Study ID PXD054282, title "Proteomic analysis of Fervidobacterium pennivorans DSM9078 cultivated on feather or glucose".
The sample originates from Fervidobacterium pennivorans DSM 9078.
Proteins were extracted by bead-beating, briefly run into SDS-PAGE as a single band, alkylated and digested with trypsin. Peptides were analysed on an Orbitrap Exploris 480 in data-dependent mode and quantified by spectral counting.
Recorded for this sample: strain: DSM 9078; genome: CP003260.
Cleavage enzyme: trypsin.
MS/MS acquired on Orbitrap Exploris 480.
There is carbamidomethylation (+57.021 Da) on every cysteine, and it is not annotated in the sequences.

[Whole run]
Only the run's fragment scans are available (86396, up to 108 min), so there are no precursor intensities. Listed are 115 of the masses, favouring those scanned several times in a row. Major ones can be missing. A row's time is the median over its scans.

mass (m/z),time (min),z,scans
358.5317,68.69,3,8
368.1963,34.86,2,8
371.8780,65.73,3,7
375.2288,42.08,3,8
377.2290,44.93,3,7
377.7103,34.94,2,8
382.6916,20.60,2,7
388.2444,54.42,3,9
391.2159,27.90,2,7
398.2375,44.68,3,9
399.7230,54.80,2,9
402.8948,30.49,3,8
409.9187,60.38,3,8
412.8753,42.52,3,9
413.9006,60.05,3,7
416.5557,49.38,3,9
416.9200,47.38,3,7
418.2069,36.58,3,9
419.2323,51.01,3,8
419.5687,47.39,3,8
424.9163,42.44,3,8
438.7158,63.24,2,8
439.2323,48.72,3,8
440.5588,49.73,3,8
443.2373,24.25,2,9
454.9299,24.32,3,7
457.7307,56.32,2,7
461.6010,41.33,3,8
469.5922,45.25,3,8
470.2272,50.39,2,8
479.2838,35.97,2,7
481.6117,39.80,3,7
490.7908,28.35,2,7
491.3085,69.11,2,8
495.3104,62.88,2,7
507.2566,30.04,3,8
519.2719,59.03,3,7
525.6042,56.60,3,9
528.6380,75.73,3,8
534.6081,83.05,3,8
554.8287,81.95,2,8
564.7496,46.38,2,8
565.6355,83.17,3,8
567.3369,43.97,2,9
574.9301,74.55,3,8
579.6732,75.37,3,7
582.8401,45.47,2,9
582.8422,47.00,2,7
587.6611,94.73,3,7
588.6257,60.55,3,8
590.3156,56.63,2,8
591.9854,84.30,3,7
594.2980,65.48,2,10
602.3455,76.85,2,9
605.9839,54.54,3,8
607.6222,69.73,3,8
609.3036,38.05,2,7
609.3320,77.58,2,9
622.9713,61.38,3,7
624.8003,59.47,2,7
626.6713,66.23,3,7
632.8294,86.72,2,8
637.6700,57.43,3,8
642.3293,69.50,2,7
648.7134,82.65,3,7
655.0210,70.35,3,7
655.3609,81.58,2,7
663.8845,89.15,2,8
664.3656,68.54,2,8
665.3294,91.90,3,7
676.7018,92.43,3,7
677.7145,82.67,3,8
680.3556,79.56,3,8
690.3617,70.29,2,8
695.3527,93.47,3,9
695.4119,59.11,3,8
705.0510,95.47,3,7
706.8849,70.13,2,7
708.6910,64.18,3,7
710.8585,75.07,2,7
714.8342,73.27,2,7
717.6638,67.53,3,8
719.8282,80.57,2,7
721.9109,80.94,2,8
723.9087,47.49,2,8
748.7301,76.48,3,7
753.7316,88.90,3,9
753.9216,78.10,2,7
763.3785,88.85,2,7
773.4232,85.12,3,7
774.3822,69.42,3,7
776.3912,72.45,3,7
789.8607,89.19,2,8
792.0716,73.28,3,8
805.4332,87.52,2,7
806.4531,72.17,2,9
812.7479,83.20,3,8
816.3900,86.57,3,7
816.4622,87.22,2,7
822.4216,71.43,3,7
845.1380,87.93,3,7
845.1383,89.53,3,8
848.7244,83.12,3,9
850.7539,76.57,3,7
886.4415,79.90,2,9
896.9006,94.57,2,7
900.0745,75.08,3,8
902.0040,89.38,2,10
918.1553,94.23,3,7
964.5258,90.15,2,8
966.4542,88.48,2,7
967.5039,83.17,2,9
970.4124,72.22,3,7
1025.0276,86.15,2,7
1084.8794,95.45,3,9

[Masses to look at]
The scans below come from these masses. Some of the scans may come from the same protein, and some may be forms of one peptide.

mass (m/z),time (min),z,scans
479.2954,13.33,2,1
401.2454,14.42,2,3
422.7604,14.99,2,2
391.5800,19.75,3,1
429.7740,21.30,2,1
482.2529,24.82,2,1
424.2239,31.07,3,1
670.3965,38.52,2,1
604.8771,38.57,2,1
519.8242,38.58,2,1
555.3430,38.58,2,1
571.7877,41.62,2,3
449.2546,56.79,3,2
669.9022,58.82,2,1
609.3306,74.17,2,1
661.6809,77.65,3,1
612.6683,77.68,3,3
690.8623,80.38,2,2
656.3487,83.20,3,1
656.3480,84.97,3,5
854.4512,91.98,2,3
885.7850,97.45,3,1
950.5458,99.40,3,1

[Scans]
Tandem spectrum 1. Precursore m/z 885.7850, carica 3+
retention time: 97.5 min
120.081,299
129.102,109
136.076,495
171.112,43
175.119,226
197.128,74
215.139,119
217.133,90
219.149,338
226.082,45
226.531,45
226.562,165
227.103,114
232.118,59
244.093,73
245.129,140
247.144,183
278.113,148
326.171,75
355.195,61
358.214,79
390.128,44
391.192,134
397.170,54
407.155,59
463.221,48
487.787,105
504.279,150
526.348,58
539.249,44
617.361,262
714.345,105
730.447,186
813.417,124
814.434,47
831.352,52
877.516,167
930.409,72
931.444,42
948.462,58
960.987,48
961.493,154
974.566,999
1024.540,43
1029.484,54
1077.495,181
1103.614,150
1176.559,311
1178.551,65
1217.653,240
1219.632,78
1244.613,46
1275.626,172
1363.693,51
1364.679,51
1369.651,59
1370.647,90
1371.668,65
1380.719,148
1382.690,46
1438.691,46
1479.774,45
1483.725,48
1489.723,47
Peptide call: FVTDPEKMEVVYNEPFILITDR, near certain, 99%
Assigned peaks:
| m/z | ion |
|---|---|
| 120.081 | imm(F) |
| 136.076 | imm(Y) |
| 175.119 | y1 |
| 197.128 | internal-IT-H2O |
| 215.139 | internal-IT |
| 217.133 | internal-PF-CO |
| 219.149 | a2 |
| 226.082 | internal-NE-H2O |
| 227.103 | internal-PE |
| 244.093 | internal-NE |
| 245.129 | internal-PF |
| 247.144 | b2 |
| 278.113 | internal-YN |
| 355.195 | internal-PEK |
| 358.214 | internal-PFI |
| 391.192 | y3 |
| 407.155 | internal-YNE |
| 463.221 | b4 |
| 487.787 | y8++ |
| 504.279 | y4 |
| 539.249 | b9++ |
| 617.361 | y5 |
| 714.345 | internal-PEKMEV |
| 730.447 | y6 |
| 877.516 | y7 |
| 974.566 | y8 |
| 1077.495 | b9 |
| 1103.614 | y9 |
| 1176.559 | b10 |
| 1217.653 | y10 |
| 1275.626 | b11 |
| 1363.693 | y11-NH3 |
| 1380.719 | y11 |
| 1438.691 | b12 |
| 1479.774 | y12 |

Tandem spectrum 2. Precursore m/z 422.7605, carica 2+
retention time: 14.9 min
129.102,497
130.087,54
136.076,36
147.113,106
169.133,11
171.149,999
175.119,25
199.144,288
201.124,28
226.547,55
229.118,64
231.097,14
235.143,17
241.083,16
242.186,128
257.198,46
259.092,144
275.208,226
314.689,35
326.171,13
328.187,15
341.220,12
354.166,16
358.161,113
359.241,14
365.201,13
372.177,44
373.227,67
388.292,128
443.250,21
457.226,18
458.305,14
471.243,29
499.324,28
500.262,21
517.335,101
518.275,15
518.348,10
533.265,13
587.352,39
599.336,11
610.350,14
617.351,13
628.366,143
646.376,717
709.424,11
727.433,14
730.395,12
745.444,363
Peptide call: VVEEIKK, near certain, 99%
Assigned peaks:
| m/z | ion |
|---|---|
| 129.102 | y1-H2O |
| 130.087 | y1-NH3 |
| 147.113 | y1 |
| 171.149 | a2 |
| 199.144 | b2 |
| 201.124 | internal-VE-CO |
| 229.118 | internal-VE |
| 231.097 | internal-EE-CO |
| 241.083 | internal-EE-H2O |
| 242.186 | internal-IK |
| 257.198 | y2-H2O |
| 259.092 | internal-EE |
| 275.208 | y2 |
| 314.689 | y5-H2O++ |
| 328.187 | b3 |
| 354.166 | internal-EEI-H2O |
| 358.161 | internal-VEE |
| 372.177 | internal-EEI |
| 373.227 | y6++ |
| 388.292 | y3 |
| 457.226 | b4 |
| 471.243 | internal-VEEI |
| 499.324 | y4-H2O |
| 517.335 | y4 |
| 628.366 | y5-H2O |
| 646.376 | y5 |
| 727.433 | y6-H2O |
| 745.444 | y6 |

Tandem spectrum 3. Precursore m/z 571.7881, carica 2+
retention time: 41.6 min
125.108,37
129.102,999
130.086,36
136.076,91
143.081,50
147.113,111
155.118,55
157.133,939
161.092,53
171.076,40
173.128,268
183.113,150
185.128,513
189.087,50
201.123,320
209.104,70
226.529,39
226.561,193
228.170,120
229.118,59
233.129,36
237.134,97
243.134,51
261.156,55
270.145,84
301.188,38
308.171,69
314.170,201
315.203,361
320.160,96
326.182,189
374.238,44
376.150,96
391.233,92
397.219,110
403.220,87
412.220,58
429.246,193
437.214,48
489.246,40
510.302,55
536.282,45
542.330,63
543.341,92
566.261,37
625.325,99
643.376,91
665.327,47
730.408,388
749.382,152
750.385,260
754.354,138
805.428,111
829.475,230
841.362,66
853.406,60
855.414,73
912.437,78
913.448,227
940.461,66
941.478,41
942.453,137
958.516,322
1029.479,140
Peptide call: LSSTEDIAHVA, near certain, 99%
Assigned peaks:
| m/z | ion |
|---|---|
| 173.128 | a2 |
| 183.113 | b2-H2O |
| 201.123 | b2 |
| 270.145 | b3-H2O |
| 308.171 | y3-H2O |
| 326.182 | y3 |
| 397.219 | y4 |
| 510.302 | y5 |
| 625.325 | y6 |
| 855.414 | y8 |
| 942.453 | y9 |
| 1029.479 | y10 |

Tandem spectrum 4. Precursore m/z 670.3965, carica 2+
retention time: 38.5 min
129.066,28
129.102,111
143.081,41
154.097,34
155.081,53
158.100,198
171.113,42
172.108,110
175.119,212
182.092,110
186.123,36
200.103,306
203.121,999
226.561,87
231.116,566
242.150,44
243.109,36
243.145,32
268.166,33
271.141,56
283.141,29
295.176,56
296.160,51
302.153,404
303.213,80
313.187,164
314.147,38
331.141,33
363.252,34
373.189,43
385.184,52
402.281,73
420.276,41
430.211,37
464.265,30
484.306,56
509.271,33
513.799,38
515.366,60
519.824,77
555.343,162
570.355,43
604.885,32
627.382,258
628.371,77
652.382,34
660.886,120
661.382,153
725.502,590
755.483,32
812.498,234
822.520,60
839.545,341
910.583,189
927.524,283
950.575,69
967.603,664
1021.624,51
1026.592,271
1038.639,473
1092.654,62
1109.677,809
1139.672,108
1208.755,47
Peptide call: MVAAGANPILVKR, near certain, 99%
Assigned peaks:
| m/z | ion |
|---|---|
| 129.066 | internal-AG |
| 143.081 | internal-AA |
| 171.113 | internal-VA |
| 175.119 | y1 |
| 200.103 | internal-AAG |
| 203.121 | a2 |
| 231.116 | b2 |
| 242.150 | internal-VAA |
| 243.109 | internal-GAN |
| 271.141 | internal-AAGA |
| 283.141 | internal-ANP |
| 302.153 | b3 |
| 303.213 | y2 |
| 314.147 | internal-AGAN |
| 363.252 | y6++ |
| 373.189 | b4 |
| 402.281 | y3 |
| 420.276 | y7++ |
| 430.211 | b5 |
| 484.306 | y9++ |
| 515.366 | y4 |
| 519.824 | y10++ |
| 555.343 | y11++ |
| 725.502 | y6 |
| 822.520 | y7-NH3 |
| 839.545 | y7 |
| 910.583 | y8 |
| 950.575 | y9-NH3 |
| 967.603 | y9 |
| 1038.639 | y10 |
| 1092.654 | y11-NH3 |
| 1109.677 | y11 |
| 1208.755 | y12 |

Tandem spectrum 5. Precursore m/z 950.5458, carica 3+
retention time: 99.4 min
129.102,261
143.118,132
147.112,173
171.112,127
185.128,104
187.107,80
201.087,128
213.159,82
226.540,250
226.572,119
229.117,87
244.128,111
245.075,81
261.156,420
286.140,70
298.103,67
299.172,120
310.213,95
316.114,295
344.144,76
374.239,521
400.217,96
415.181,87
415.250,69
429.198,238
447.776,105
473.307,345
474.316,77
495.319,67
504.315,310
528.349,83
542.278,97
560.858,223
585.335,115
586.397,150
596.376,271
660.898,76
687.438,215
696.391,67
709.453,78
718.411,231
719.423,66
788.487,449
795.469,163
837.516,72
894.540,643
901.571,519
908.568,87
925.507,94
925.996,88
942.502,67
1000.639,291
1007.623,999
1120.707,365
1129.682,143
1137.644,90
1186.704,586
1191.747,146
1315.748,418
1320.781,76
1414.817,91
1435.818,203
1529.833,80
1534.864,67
Peptide call: VAQTGKPLVIIAEDVEGEVLTTLVLNK, near certain, 99%
Assigned peaks:
| m/z | ion |
|---|---|
| 129.102 | y1-H2O |
| 143.118 | a2 |
| 147.112 | y1 |
| 171.112 | b2 |
| 185.128 | internal-IA |
| 201.087 | internal-AE |
| 213.159 | internal-LV |
| 229.117 | internal-VE |
| 244.128 | y2-NH3 |
| 245.075 | internal-ED |
| 261.156 | y2 |
| 286.140 | internal-VEG |
| 298.103 | internal-AED-H2O |
| 299.172 | b3 |
| 310.213 | internal-PLV |
| 316.114 | internal-AED |
| 344.144 | internal-EDV |
| 374.239 | y3 |
| 400.217 | b4 |
| 415.181 | internal-AEDV |
| 429.198 | internal-IAED |
| 447.776 | b9++ |
| 473.307 | y4 |
| 504.315 | b10++ |
| 560.858 | b11++ |
| 585.335 | b6 |
| 586.397 | y5 |
| 596.376 | b12++ |
| 660.898 | b13++ |
| 687.438 | y6 |
| 718.411 | b14++ |
| 788.487 | y7 |
| 795.469 | b8 |
| 894.540 | b9 |
| 901.571 | y8 |
| 925.507 | b18++ |
| 1000.639 | y9 |
| 1007.623 | b10 |
| 1120.707 | b11 |
| 1129.682 | y10 |
| 1186.704 | y11 |
| 1191.747 | b12 |
| 1315.748 | y12 |
| 1320.781 | b13 |
| 1414.817 | y13 |
| 1435.818 | b14 |
| 1529.833 | y14 |

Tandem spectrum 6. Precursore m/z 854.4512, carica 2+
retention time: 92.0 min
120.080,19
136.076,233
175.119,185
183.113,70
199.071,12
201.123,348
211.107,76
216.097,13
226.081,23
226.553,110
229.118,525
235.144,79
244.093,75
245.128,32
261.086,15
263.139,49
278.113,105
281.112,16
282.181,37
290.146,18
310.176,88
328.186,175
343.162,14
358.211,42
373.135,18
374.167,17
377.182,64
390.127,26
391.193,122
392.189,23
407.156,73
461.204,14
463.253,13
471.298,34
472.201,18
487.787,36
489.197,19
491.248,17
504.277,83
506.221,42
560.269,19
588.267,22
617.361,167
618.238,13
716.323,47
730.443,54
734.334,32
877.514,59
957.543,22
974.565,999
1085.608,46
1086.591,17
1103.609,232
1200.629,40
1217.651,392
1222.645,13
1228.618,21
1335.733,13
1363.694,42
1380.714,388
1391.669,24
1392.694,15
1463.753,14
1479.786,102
Compared with scan 1, this peptide measures about 947.45 Da lighter. Recurring here: that scan's y6, y7, y8, y8++, y9, y10, y11 and y12. Shifted by that mass: that scan's b10 to 229.118 (b2 here), b11 to 328.186 (b3 here), b12 to 491.248 (b4 here).
Peptide call: EVVYNEPFILITDR, near certain, 99%
Assigned peaks:
| m/z | ion |
|---|---|
| 120.080 | imm(F) |
| 136.076 | imm(Y) |
| 175.119 | y1 |
| 201.123 | a2 |
| 211.107 | b2-H2O |
| 216.097 | internal-NE-CO |
| 226.081 | internal-NE-H2O |
| 229.118 | b2 |
| 235.144 | internal-VY-CO |
| 244.093 | internal-NE |
| 245.128 | internal-PF |
| 263.139 | internal-VY |
| 278.113 | internal-YN |
| 290.146 | y2 |
| 310.176 | b3-H2O |
| 328.186 | b3 |
| 358.211 | internal-PFI |
| 374.167 | y3-NH3 |
| 377.182 | internal-VYN |
| 391.193 | y3 |
| 407.156 | internal-YNE |
| 463.253 | a4 |
| 471.298 | internal-PFIL |
| 487.787 | y8++ |
| 491.248 | b4 |
| 504.277 | y4 |
| 506.221 | internal-VYNE |
| 588.267 | b5-NH3 |
| 617.361 | y5 |
| 716.323 | b6-H2O |
| 730.443 | y6 |
| 734.334 | b6 |
| 877.514 | y7 |
| 957.543 | y8-NH3 |
| 974.565 | y8 |
| 1086.591 | y9-NH3 |
| 1103.609 | y9 |
| 1200.629 | y10-NH3 |
| 1217.651 | y10 |
| 1363.694 | y11-NH3 |
| 1380.714 | y11 |
| 1479.786 | y12 |

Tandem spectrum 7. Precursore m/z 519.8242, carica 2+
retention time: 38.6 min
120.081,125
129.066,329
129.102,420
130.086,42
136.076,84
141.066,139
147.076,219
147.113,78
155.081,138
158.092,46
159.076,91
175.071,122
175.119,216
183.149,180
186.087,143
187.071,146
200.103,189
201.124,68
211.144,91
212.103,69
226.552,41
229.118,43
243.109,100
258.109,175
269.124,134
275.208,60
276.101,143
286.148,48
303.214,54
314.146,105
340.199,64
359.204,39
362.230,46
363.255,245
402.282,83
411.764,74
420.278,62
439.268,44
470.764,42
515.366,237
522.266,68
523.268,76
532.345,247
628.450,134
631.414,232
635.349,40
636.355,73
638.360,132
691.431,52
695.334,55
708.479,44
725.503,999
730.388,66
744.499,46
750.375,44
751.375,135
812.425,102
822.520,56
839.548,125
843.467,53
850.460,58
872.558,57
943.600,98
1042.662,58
Compared with scan 4, this peptide measures about 301.14 Da lighter. Recurring here: that scan's y1, y2, y3, y4, y6, y6++, y7 and y7++. Moved by the same mass: that scan's b5 to 129.066 (b2 here).
Peptide call: AGANPILVKR, near certain, 99%
Assigned peaks:
| m/z | ion |
|---|---|
| 129.066 | b2 |
| 158.092 | y1-NH3 |
| 175.119 | y1 |
| 200.103 | b3 |
| 243.109 | internal-GAN |
| 286.148 | a4 |
| 303.214 | y2 |
| 314.146 | b4 |
| 363.255 | y6++ |
| 402.282 | y3 |
| 411.764 | y7-NH3++ |
| 420.278 | y7++ |
| 515.366 | y4 |
| 628.450 | y5 |
| 708.479 | y6-NH3 |
| 725.503 | y6 |
| 822.520 | y7-NH3 |
| 839.548 | y7 |

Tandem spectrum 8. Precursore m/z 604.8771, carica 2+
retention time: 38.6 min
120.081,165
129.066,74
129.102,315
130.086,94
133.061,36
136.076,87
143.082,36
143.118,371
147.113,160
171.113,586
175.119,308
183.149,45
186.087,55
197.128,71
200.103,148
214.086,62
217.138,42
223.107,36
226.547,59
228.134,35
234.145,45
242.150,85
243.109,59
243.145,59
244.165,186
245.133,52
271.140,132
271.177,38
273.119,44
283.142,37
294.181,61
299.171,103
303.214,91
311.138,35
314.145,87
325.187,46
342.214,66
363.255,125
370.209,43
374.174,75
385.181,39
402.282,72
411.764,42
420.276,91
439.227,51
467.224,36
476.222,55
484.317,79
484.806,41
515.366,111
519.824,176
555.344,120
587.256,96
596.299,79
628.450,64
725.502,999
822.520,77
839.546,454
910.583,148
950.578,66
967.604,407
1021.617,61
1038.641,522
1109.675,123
Compared with scan 4, this peptide measures about 131.04 Da lighter. Recurring here: that scan's y7, y7++, y8, y9, y10, y10++, y11 and y11++. Moved by the same mass: that scan's b3 to 171.113 (b2 here), b4 to 242.150 (b3 here), b5 to 299.171 (b4 here).
Peptide call: VAAGANPILVKR, near certain, 99%
Assigned peaks:
| m/z | ion |
|---|---|
| 129.066 | internal-AG |
| 143.082 | internal-AA |
| 143.118 | a2 |
| 171.113 | b2 |
| 175.119 | y1 |
| 186.087 | internal-AN |
| 200.103 | internal-AAG |
| 242.150 | b3 |
| 243.109 | internal-GAN |
| 271.140 | internal-AAGA |
| 271.177 | a4 |
| 283.142 | internal-ANP |
| 299.171 | b4 |
| 303.214 | y2 |
| 314.145 | internal-AGAN |
| 325.187 | internal-NPI |
| 342.214 | a5 |
| 363.255 | y6++ |
| 370.209 | b5 |
| 402.282 | y3 |
| 411.764 | y7-NH3++ |
| 420.276 | y7++ |
| 467.224 | b6-NH3 |
| 515.366 | y4 |
| 519.824 | y10++ |
| 555.344 | y11++ |
| 628.450 | y5 |
| 725.502 | y6 |
| 822.520 | y7-NH3 |
| 839.546 | y7 |
| 910.583 | y8 |
| 950.578 | y9-NH3 |
| 967.604 | y9 |
| 1021.617 | y10-NH3 |
| 1038.641 | y10 |
| 1109.675 | y11 |

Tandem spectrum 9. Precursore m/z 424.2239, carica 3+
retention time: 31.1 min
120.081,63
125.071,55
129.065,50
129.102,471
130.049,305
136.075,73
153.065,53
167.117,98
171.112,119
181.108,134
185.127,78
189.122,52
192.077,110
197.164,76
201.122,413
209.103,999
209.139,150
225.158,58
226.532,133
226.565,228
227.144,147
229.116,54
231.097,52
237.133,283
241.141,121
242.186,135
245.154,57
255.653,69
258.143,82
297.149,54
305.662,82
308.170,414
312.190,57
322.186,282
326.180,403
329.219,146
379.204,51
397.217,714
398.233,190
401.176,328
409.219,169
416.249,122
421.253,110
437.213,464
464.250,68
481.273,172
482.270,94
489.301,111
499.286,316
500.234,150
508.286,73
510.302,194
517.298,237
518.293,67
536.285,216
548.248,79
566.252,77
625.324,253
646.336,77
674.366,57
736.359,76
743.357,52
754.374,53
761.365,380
Against scan 3, the neutral mass is about 128.09 Da heavier. Recurring here: scan 3's y3, y4, y5 and y6. Moved by the same mass: that scan's b2 to 329.219 (b3 here).
Peptide call: KLSSTEDIAHVA, near certain, 99%
Assigned peaks:
| m/z | ion |
|---|---|
| 171.112 | y2-H2O |
| 189.122 | y2 |
| 225.158 | b2-NH3 |
| 242.186 | b2 |
| 255.653 | y5++ |
| 308.170 | y3-H2O |
| 312.190 | b3-NH3 |
| 322.186 | internal-IAH |
| 326.180 | y3 |
| 329.219 | b3 |
| 379.204 | y4-H2O |
| 397.217 | y4 |
| 398.233 | b4-H2O |
| 416.249 | b4 |
| 421.253 | internal-IAHV |
| 437.213 | internal-DIAH |
| 464.250 | b9-H2O++ |
| 489.301 | a5 |
| 499.286 | b5-H2O |
| 510.302 | y5 |
| 517.298 | b5 |
| 625.324 | y6 |
| 646.336 | b6 |
| 736.359 | y7-H2O |
| 743.357 | b7-H2O |
| 754.374 | y7 |
| 761.365 | b7 |

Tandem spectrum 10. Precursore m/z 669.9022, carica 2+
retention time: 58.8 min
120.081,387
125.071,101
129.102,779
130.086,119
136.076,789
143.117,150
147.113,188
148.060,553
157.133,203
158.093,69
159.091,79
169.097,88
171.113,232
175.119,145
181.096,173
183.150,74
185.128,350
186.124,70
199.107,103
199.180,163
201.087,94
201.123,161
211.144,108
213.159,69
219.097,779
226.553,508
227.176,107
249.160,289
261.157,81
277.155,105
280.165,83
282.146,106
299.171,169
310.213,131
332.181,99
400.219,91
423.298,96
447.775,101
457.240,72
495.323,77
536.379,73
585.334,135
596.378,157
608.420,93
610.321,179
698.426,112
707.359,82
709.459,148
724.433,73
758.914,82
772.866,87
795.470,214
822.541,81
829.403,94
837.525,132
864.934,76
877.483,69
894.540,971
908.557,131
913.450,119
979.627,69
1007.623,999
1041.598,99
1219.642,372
Compared with scan 5, this peptide measures about 1510.83 Da lighter. Recurring here: that scan's b3, b4, b6, b8, b9, b9++, b10 and b12++.
Peptide call: VAQTGKPLVIIAE, near certain, 99%
Assigned peaks:
| m/z | ion |
|---|---|
| 143.117 | a2 |
| 148.060 | y1 |
| 171.113 | b2 |
| 201.087 | y2-H2O |
| 219.097 | y2 |
| 282.146 | b3-NH3 |
| 299.171 | b3 |
| 310.213 | internal-PLV |
| 332.181 | y3 |
| 400.219 | b4 |
| 423.298 | internal-PLVI |
| 447.775 | b9++ |
| 457.240 | b5 |
| 536.379 | internal-PLVII |
| 585.334 | b6 |
| 596.378 | b12++ |
| 795.470 | b8 |
| 894.540 | b9 |
| 979.627 | a10 |
| 1007.623 | b10 |

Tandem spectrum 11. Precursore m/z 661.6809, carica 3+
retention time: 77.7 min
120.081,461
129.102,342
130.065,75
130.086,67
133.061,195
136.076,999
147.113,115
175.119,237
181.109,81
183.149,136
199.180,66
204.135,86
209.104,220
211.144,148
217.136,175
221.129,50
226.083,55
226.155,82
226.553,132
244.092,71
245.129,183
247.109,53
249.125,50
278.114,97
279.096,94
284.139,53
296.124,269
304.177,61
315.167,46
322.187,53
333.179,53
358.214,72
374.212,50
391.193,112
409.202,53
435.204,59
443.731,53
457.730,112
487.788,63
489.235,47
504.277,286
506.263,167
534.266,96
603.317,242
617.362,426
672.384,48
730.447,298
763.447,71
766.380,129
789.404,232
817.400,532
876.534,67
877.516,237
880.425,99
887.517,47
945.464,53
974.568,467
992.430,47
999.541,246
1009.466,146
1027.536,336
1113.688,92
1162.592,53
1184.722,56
Relative to scan 6, this peptide measures about 275.13 Da heavier. Recurring here: that scan's y1, y3, y4, y5, y6, y7, y8 and y8++. Shifted by that mass: scan 6's b3 to 603.317 (b5 here), b4 to 766.380 (b6 here), b6 to 1009.466 (b8 here).
Peptide call: KM[+15.9949]EVVYNEPFILITDR, near certain, 99%
Assigned peaks:
| m/z | ion |
|---|---|
| 120.081 | imm(F) |
| 136.076 | imm(Y) |
| 175.119 | y1 |
| 226.083 | internal-NE-H2O |
| 244.092 | internal-NE |
| 245.129 | internal-PF |
| 278.114 | internal-YN |
| 358.214 | internal-PFI |
| 391.193 | y3 |
| 487.788 | y8++ |
| 504.277 | y4 |
| 603.317 | b5 |
| 617.362 | y5 |
| 730.447 | y6 |
| 766.380 | b6 |
| 877.516 | y7 |
| 880.425 | b7 |
| 945.464 | b8-CH4SO |
| 974.568 | y8 |
| 1009.466 | b8 |

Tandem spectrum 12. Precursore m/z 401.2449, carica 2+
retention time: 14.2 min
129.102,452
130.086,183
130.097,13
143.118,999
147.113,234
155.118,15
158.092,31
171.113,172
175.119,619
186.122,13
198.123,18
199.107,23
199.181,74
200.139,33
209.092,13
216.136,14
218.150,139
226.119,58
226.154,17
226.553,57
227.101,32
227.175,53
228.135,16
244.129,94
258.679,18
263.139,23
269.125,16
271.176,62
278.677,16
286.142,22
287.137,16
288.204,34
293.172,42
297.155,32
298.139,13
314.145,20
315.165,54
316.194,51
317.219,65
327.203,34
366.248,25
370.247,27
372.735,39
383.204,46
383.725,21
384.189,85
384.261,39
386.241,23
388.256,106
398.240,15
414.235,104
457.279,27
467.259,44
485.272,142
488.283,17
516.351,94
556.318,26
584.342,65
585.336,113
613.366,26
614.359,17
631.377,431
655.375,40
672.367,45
Peptide call: GIDKAVAK, near certain, 99%
Assigned peaks:
| m/z | ion |
|---|---|
| 129.102 | y1-H2O |
| 130.086 | y1-NH3 |
| 143.118 | a2 |
| 147.113 | y1 |
| 171.113 | b2 |
| 199.107 | b4-NH3++ |
| 200.139 | y2-H2O |
| 216.136 | internal-DK-CO |
| 218.150 | y2 |
| 244.129 | internal-DK |
| 258.679 | y5++ |
| 286.142 | b3 |
| 315.165 | internal-DKA |
| 316.194 | y6++ |
| 317.219 | y3 |
| 370.247 | y4-H2O |
| 372.735 | y7++ |
| 386.241 | a4 |
| 388.256 | y4 |
| 414.235 | b4 |
| 457.279 | a5 |
| 467.259 | b5-H2O |
| 485.272 | b5 |
| 516.351 | y5 |
| 584.342 | b6 |
| 613.366 | y6-H2O |
| 631.377 | y6 |
| 655.375 | b7 |

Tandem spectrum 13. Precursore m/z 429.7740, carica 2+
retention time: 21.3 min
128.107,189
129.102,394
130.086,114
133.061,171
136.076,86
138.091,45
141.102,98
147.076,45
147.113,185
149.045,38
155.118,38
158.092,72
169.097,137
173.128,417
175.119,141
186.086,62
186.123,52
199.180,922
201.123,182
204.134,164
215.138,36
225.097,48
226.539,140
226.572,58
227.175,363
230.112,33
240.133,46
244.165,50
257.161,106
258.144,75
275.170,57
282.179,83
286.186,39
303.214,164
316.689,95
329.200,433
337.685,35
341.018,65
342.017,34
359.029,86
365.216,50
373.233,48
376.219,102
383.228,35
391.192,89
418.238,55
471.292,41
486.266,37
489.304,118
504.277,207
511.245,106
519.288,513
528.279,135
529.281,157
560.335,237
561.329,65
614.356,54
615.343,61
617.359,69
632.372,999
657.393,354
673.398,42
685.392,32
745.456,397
Peptide call: ILITDRK, near certain, 98%
Assigned peaks:
| m/z | ion |
|---|---|
| 129.102 | y1-H2O |
| 130.086 | y1-NH3 |
| 147.113 | y1 |
| 199.180 | a2 |
| 215.138 | internal-IT |
| 227.175 | b2 |
| 286.186 | y2-NH3 |
| 303.214 | y2 |
| 316.689 | y5++ |
| 373.233 | y6++ |
| 418.238 | y3 |
| 486.266 | internal-ITDR |
| 519.288 | y4 |
| 614.356 | y5-H2O |
| 615.343 | y5-NH3 |
| 632.372 | y5 |
| 745.456 | y6 |

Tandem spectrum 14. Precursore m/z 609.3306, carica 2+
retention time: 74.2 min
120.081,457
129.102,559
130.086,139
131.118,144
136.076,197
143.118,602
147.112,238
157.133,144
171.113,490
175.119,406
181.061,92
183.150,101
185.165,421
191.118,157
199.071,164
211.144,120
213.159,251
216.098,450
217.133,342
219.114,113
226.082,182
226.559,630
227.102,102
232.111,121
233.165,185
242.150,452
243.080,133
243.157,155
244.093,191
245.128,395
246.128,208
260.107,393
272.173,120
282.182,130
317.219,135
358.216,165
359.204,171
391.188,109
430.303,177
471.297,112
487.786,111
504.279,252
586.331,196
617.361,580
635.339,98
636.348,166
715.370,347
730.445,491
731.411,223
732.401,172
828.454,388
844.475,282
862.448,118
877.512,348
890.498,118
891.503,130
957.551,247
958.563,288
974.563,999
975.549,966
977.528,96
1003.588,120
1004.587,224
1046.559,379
Compared with scan 6, the neutral mass is about 490.24 Da lighter. The peaks in common include that scan's y1, y3, y4, y5, y6, y7, y8 and y8++. Moved by the same mass: that scan's b6 to 244.093 (b2 here).
Peptide call: NEPFILITDR, near certain, 99%
Assigned peaks:
| m/z | ion |
|---|---|
| 120.081 | imm(F) |
| 175.119 | y1 |
| 216.098 | a2 |
| 226.082 | b2-H2O |
| 244.093 | b2 |
| 391.188 | y3 |
| 471.297 | internal-PFIL |
| 487.786 | y8++ |
| 504.279 | y4 |
| 617.361 | y5 |
| 730.445 | y6 |
| 877.512 | y7 |
| 957.551 | y8-NH3 |
| 958.563 | y8-NH3 isotope |
| 974.563 | y8 |

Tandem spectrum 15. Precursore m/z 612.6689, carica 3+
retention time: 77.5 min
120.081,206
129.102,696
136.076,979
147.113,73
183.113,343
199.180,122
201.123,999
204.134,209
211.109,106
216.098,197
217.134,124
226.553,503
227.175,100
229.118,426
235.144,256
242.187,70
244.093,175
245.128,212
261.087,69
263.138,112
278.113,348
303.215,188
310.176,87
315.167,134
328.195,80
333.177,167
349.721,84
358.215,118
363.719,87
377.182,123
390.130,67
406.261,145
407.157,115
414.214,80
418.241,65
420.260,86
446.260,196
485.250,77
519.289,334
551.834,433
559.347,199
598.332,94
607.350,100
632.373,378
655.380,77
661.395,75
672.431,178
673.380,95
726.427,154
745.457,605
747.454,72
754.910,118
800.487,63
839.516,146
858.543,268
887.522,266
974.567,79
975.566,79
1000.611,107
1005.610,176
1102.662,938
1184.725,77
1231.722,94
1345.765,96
Relative to scan 6, this peptide measures about 128.10 Da heavier. Shared peaks include scan 6's b2. Shifted by that mass: that scan's y1 to 303.215 (y2 here), y2 to 418.241 (y3 here), y3 to 519.289 (y4 here), y4 to 632.373 (y5 here), y5 to 745.457 (y6 here).
Peptide call: EVVYNEPFILITDRK, near certain, 99%
Assigned peaks:
| m/z | ion |
|---|---|
| 120.081 | imm(F) |
| 129.102 | y1-H2O |
| 136.076 | imm(Y) |
| 147.113 | y1 |
| 199.180 | internal-IL-CO |
| 201.123 | a2 |
| 211.109 | b2-H2O |
| 216.098 | internal-NE-CO |
| 217.134 | internal-PF-CO |
| 227.175 | internal-IL |
| 229.118 | b2 |
| 235.144 | internal-VY-CO |
| 244.093 | internal-NE |
| 245.128 | internal-PF |
| 263.138 | internal-VY |
| 278.113 | internal-YN |
| 303.215 | y2 |
| 310.176 | b3-H2O |
| 358.215 | internal-PFI |
| 377.182 | internal-VYN |
| 407.157 | internal-YNE |
| 418.241 | y3 |
| 519.289 | y4 |
| 551.834 | y9++ |
| 607.350 | y10-H2O++ |
| 632.373 | y5 |
| 673.380 | y11++ |
| 745.457 | y6 |
| 754.910 | y12++ |
| 858.543 | y7 |
| 1005.610 | y8 |
| 1102.662 | y9 |

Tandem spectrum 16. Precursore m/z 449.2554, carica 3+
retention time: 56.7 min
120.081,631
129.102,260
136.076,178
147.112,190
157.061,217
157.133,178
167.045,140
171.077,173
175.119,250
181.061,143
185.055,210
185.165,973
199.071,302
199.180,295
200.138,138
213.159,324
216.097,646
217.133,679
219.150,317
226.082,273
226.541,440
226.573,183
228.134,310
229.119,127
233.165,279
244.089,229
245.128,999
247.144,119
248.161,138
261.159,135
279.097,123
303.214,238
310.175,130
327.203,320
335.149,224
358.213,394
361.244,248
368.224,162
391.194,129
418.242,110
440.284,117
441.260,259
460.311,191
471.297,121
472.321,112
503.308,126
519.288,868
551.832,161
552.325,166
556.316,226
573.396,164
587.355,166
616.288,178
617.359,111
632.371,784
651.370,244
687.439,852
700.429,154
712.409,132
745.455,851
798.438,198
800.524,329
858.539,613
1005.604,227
Against scan 14, the neutral mass is about 128.10 Da heavier. Shared peaks include scan 14's b2. Shifted by that mass: that scan's y1 to 303.214 (y2 here), y3 to 519.288 (y4 here), y4 to 632.371 (y5 here), y5 to 745.455 (y6 here), y6 to 858.539 (y7 here).
Peptide call: NEPFILITDRK, near certain, 99%
Assigned peaks:
| m/z | ion |
|---|---|
| 120.081 | imm(F) |
| 129.102 | y1-H2O |
| 147.112 | y1 |
| 216.097 | a2 |
| 226.082 | b2-H2O |
| 244.089 | b2 |
| 303.214 | y2 |
| 358.213 | internal-PFI |
| 368.224 | y9+++ |
| 418.242 | y3 |
| 471.297 | internal-PFIL |
| 503.308 | y8++ |
| 519.288 | y4 |
| 551.832 | y9++ |
| 632.371 | y5 |
| 745.455 | y6 |
| 858.539 | y7 |
| 1005.604 | y8 |

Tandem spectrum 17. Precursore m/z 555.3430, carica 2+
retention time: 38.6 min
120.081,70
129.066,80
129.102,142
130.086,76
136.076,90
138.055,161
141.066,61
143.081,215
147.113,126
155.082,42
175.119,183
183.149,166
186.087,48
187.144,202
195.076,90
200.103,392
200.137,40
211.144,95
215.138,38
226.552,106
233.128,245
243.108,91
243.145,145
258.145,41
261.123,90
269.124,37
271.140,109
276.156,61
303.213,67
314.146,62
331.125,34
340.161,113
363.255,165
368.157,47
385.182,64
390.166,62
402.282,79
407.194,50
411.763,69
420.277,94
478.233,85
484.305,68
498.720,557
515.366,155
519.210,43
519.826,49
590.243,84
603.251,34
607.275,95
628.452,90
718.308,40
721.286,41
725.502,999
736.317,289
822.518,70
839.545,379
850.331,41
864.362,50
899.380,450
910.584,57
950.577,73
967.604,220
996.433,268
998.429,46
Against scan 7, the neutral mass is about 71.04 Da heavier. Shared peaks include that scan's y2, y3, y4, y5, y6, y6++, y7 and y7++. Moved by the same mass: scan 7's b2 to 200.103 (b3 here), b3 to 271.140 (b4 here), b4 to 385.182 (b5 here).
Peptide call: AAGANPILVKR, near certain, 99%
Assigned peaks:
| m/z | ion |
|---|---|
| 129.066 | internal-AG |
| 143.081 | b2 |
| 175.119 | y1 |
| 183.149 | internal-PI-CO |
| 186.087 | internal-AN |
| 200.103 | b3 |
| 211.144 | internal-PI |
| 243.108 | internal-GAN |
| 243.145 | a4 |
| 271.140 | b4 |
| 303.213 | y2 |
| 314.146 | internal-AGAN |
| 340.161 | internal-GANP |
| 363.255 | y6++ |
| 368.157 | b5-NH3 |
| 385.182 | b5 |
| 402.282 | y3 |
| 411.763 | y7-NH3++ |
| 420.277 | y7++ |
| 484.305 | y9++ |
| 515.366 | y4 |
| 519.826 | y10++ |
| 628.452 | y5 |
| 725.502 | y6 |
| 822.518 | y7-NH3 |
| 839.545 | y7 |
| 910.584 | y8 |
| 950.577 | y9-NH3 |
| 967.604 | y9 |

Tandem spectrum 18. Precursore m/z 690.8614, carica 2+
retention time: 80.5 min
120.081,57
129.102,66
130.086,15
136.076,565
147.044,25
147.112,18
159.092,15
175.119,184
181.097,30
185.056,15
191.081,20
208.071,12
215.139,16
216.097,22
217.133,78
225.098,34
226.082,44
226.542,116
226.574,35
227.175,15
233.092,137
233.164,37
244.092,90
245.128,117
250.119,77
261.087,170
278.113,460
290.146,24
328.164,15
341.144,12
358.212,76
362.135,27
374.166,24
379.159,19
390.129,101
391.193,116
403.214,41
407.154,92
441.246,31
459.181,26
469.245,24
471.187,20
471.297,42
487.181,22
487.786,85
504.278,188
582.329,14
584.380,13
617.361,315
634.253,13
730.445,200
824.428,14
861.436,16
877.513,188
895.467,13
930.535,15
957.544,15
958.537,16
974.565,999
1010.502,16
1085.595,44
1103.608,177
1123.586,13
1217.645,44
Relative to scan 14, this peptide measures about 163.06 Da heavier. Recurring here: scan 14's y1, y3, y4, y5, y6, y7, y8 and y8++. Moved by the same mass: scan 14's b2 to 407.154 (b3 here).
Peptide call: YNEPFILITDR, near certain, 99%
Assigned peaks:
| m/z | ion |
|---|---|
| 120.081 | imm(F) |
| 136.076 | imm(Y) |
| 175.119 | y1 |
| 215.139 | internal-IT |
| 216.097 | internal-NE-CO |
| 217.133 | internal-PF-CO |
| 226.082 | internal-NE-H2O |
| 227.175 | internal-IL |
| 244.092 | internal-NE |
| 245.128 | internal-PF |
| 250.119 | a2 |
| 261.087 | b2-NH3 |
| 278.113 | b2 |
| 290.146 | y2 |
| 341.144 | internal-NEP |
| 358.212 | internal-PFI |
| 374.166 | y3-NH3 |
| 379.159 | a3 |
| 390.129 | b3-NH3 |
| 391.193 | y3 |
| 407.154 | b3 |
| 471.297 | internal-PFIL |
| 487.181 | b4-NH3 |
| 487.786 | y8++ |
| 504.278 | y4 |
| 584.380 | internal-PFILI |
| 617.361 | y5 |
| 634.253 | b5-NH3 |
| 730.445 | y6 |
| 877.513 | y7 |
| 957.544 | y8-NH3 |
| 974.565 | y8 |
| 1085.595 | y9-H2O |
| 1103.608 | y9 |
| 1217.645 | y10 |

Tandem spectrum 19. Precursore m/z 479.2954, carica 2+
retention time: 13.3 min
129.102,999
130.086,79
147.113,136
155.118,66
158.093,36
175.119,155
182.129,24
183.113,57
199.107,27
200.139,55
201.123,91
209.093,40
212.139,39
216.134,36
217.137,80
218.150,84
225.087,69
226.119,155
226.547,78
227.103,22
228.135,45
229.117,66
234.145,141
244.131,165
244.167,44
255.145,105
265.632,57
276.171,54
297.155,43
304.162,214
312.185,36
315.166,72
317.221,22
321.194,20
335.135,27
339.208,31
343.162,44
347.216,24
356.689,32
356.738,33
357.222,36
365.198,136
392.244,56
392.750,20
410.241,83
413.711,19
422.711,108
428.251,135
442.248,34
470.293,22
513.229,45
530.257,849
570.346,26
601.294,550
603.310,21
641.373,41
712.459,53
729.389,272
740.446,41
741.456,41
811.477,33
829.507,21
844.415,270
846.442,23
Relative to scan 12, the neutral mass is about 156.10 Da heavier. The peaks in common include that scan's y1, y2 and y3. Moved by the same mass: scan 12's b3 to 442.248 (b4 here), b4 to 570.346 (b5 here), b5 to 641.373 (b6 here), b6 to 740.446 (b7 here), b7 to 811.477 (b8 here).
Peptide call: RGIDKAVAK, very likely, 90%
Assigned peaks:
| m/z | ion |
|---|---|
| 129.102 | y1-H2O |
| 130.086 | y1-NH3 |
| 147.113 | y1 |
| 200.139 | y2-H2O |
| 201.123 | y2-NH3 |
| 218.150 | y2 |
| 312.185 | b6-H2O++ |
| 317.221 | y3 |
| 321.194 | b6++ |
| 392.244 | y8-H2O++ |
| 442.248 | b4 |
| 470.293 | p-H2O++ |
| 570.346 | b5 |
| 641.373 | b6 |
| 740.446 | b7 |
| 811.477 | b8 |

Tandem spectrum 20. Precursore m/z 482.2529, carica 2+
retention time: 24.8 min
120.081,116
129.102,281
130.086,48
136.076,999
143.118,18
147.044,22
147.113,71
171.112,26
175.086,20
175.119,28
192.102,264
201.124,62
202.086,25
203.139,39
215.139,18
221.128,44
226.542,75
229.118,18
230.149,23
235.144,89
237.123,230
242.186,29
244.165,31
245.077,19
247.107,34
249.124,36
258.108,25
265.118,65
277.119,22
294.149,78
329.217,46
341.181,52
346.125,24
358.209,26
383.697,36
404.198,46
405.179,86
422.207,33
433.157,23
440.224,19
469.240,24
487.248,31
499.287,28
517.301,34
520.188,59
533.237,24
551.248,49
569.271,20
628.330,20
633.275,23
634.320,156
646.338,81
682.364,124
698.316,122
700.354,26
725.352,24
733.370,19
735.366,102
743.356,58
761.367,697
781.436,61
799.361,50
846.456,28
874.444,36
Compared with scan 9, this peptide measures about 307.16 Da lighter. Shared peaks include that scan's b2, b3, b5, b6 and b7. Shifted by that mass: that scan's y5 to 203.139 (y2 here).
Peptide call: KLSSTEDIA, near certain, 99%
Assigned peaks:
| m/z | ion |
|---|---|
| 203.139 | y2 |
| 242.186 | b2 |
| 329.217 | b3 |
| 346.125 | internal-TED |
| 433.157 | internal-STED |
| 499.287 | b5-H2O |
| 517.301 | b5 |
| 628.330 | b6-H2O |
| 646.338 | b6 |
| 733.370 | a7 |
| 743.356 | b7-H2O |
| 761.367 | b7 |
| 846.456 | a8 |
| 874.444 | b8 |

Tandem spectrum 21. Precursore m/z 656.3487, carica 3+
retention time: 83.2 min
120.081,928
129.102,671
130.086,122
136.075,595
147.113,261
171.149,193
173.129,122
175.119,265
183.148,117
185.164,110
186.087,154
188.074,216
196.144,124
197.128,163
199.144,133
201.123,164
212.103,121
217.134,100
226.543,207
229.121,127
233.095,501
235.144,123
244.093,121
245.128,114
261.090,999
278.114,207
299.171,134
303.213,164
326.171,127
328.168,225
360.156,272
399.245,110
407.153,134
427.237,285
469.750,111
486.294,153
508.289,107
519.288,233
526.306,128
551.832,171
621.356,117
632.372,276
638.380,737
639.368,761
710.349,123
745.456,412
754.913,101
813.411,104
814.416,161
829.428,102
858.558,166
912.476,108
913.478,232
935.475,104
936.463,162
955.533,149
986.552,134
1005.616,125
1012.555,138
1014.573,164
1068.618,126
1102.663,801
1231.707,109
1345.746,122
Against scan 15, this peptide measures about 131.04 Da heavier. Recurring here: scan 15's y2, y4, y5, y6, y8, y9, y9++ and y12++. Shifted by that mass: that scan's b2 to 360.156 (b3 here).
Peptide call: MEVVYNEPFILITDRK, near certain, 99%
Assigned peaks:
| m/z | ion |
|---|---|
| 120.081 | imm(F) |
| 129.102 | y1-H2O |
| 130.086 | y1-NH3 |
| 136.075 | imm(Y) |
| 147.113 | y1 |
| 171.149 | internal-VV-CO |
| 199.144 | internal-VV |
| 217.134 | internal-PF-CO |
| 233.095 | a2 |
| 244.093 | internal-NE |
| 245.128 | internal-PF |
| 261.090 | b2 |
| 278.114 | internal-YN |
| 303.213 | y2 |
| 360.156 | b3 |
| 407.153 | internal-YNE |
| 519.288 | y4 |
| 551.832 | y9++ |
| 632.372 | y5 |
| 745.456 | y6 |
| 754.913 | y12++ |
| 1005.616 | y8 |
| 1102.663 | y9 |
| 1231.707 | y10 |
| 1345.746 | y11 |

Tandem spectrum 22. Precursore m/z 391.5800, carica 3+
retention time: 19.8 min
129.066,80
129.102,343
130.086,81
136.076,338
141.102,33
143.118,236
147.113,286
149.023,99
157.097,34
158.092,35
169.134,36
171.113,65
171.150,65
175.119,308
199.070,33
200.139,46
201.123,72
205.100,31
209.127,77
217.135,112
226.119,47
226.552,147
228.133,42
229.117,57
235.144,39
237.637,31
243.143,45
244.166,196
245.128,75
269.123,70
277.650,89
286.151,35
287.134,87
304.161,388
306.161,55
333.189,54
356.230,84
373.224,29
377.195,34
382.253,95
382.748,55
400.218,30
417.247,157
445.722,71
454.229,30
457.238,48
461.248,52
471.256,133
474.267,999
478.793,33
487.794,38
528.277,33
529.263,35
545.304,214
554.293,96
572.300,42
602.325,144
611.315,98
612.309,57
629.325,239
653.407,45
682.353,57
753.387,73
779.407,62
Peptide call: VVEEIKKISK, very likely, 90%
Assigned peaks:
| m/z | ion |
|---|---|
| 129.102 | y1-H2O |
| 130.086 | y1-NH3 |
| 147.113 | y1 |
| 171.150 | a2 |
| 457.238 | b4 |
| 478.793 | y8-H2O++ |
| 487.794 | y8++ |

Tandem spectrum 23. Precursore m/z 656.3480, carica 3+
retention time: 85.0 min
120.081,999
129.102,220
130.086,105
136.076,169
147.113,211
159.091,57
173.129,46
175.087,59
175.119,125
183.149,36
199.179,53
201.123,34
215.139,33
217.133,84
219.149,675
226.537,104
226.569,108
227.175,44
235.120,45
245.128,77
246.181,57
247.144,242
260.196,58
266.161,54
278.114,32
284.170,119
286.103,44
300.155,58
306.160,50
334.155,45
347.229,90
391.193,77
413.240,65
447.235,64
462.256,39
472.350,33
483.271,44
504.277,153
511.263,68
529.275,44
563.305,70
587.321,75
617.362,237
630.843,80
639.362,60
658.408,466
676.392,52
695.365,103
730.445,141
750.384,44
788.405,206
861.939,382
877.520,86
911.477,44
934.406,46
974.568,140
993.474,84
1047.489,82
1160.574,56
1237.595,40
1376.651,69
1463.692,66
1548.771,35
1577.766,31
Against scan 11, this peptide measures about 16.00 Da lighter. The peaks in common include scan 11's y1, y3, y4, y5, y6, y7 and y8. Moved by the same mass: scan 11's b5 to 587.321, b6 to 750.384, b8 to 993.474.
Peptide call: KMEVVYNEPFILITDR, near certain, 99%
Assigned peaks:
| m/z | ion |
|---|---|
| 120.081 | imm(F) |
| 136.076 | imm(Y) |
| 175.119 | y1 |
| 391.193 | y3 |
| 504.277 | y4 |
| 587.321 | b5 |
| 617.362 | y5 |
| 730.445 | y6 |
| 750.384 | b6 |
| 877.520 | y7 |
| 974.568 | y8 |
| 993.474 | b8 |
| 1237.595 | b10 |

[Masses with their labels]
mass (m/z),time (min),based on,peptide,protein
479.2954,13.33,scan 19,RGIDKAVAK,groEL
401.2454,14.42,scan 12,GIDKAVAK,groEL
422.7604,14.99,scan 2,VVEEIKK,groEL
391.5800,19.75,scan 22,VVEEIKKISK,groEL
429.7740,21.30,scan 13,ILITDRK,groEL
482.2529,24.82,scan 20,KLSSTEDIA,groEL
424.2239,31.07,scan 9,KLSSTEDIAHVA,groEL
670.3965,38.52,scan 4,MVAAGANPILVKR,groEL
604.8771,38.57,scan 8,VAAGANPILVKR,groEL
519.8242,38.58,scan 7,AGANPILVKR,groEL
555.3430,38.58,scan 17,AAGANPILVKR,groEL
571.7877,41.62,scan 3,LSSTEDIAHVA,groEL
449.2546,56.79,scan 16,NEPFILITDRK,groEL
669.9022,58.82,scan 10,VAQTGKPLVIIAE,groEL
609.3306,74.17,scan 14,NEPFILITDR,groEL
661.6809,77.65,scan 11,KM[+15.9949]EVVYNEPFILITDR,groEL
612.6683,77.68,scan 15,EVVYNEPFILITDRK,groEL
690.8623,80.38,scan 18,YNEPFILITDR,groEL
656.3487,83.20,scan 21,MEVVYNEPFILITDRK,groEL
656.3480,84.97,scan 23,KMEVVYNEPFILITDR,groEL
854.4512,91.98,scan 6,EVVYNEPFILITDR,groEL
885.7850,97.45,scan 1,FVTDPEKMEVVYNEPFILITDR,groEL
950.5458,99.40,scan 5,VAQTGKPLVIIAEDVEGEVLTTLVLNK,groEL

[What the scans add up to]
- Scans 1, 2, 3, 4, 5, 6, 7, 8, 9, 10, 11, 12, 13, 14, 15, 16, 17, 18, 19, 20, 21, 22 and 23: 22 peptides of Chaperonin GroEL (groEL, H9U9J6). These scans cover residues 105-147, 202-224 and 238-264 of its 538 residues.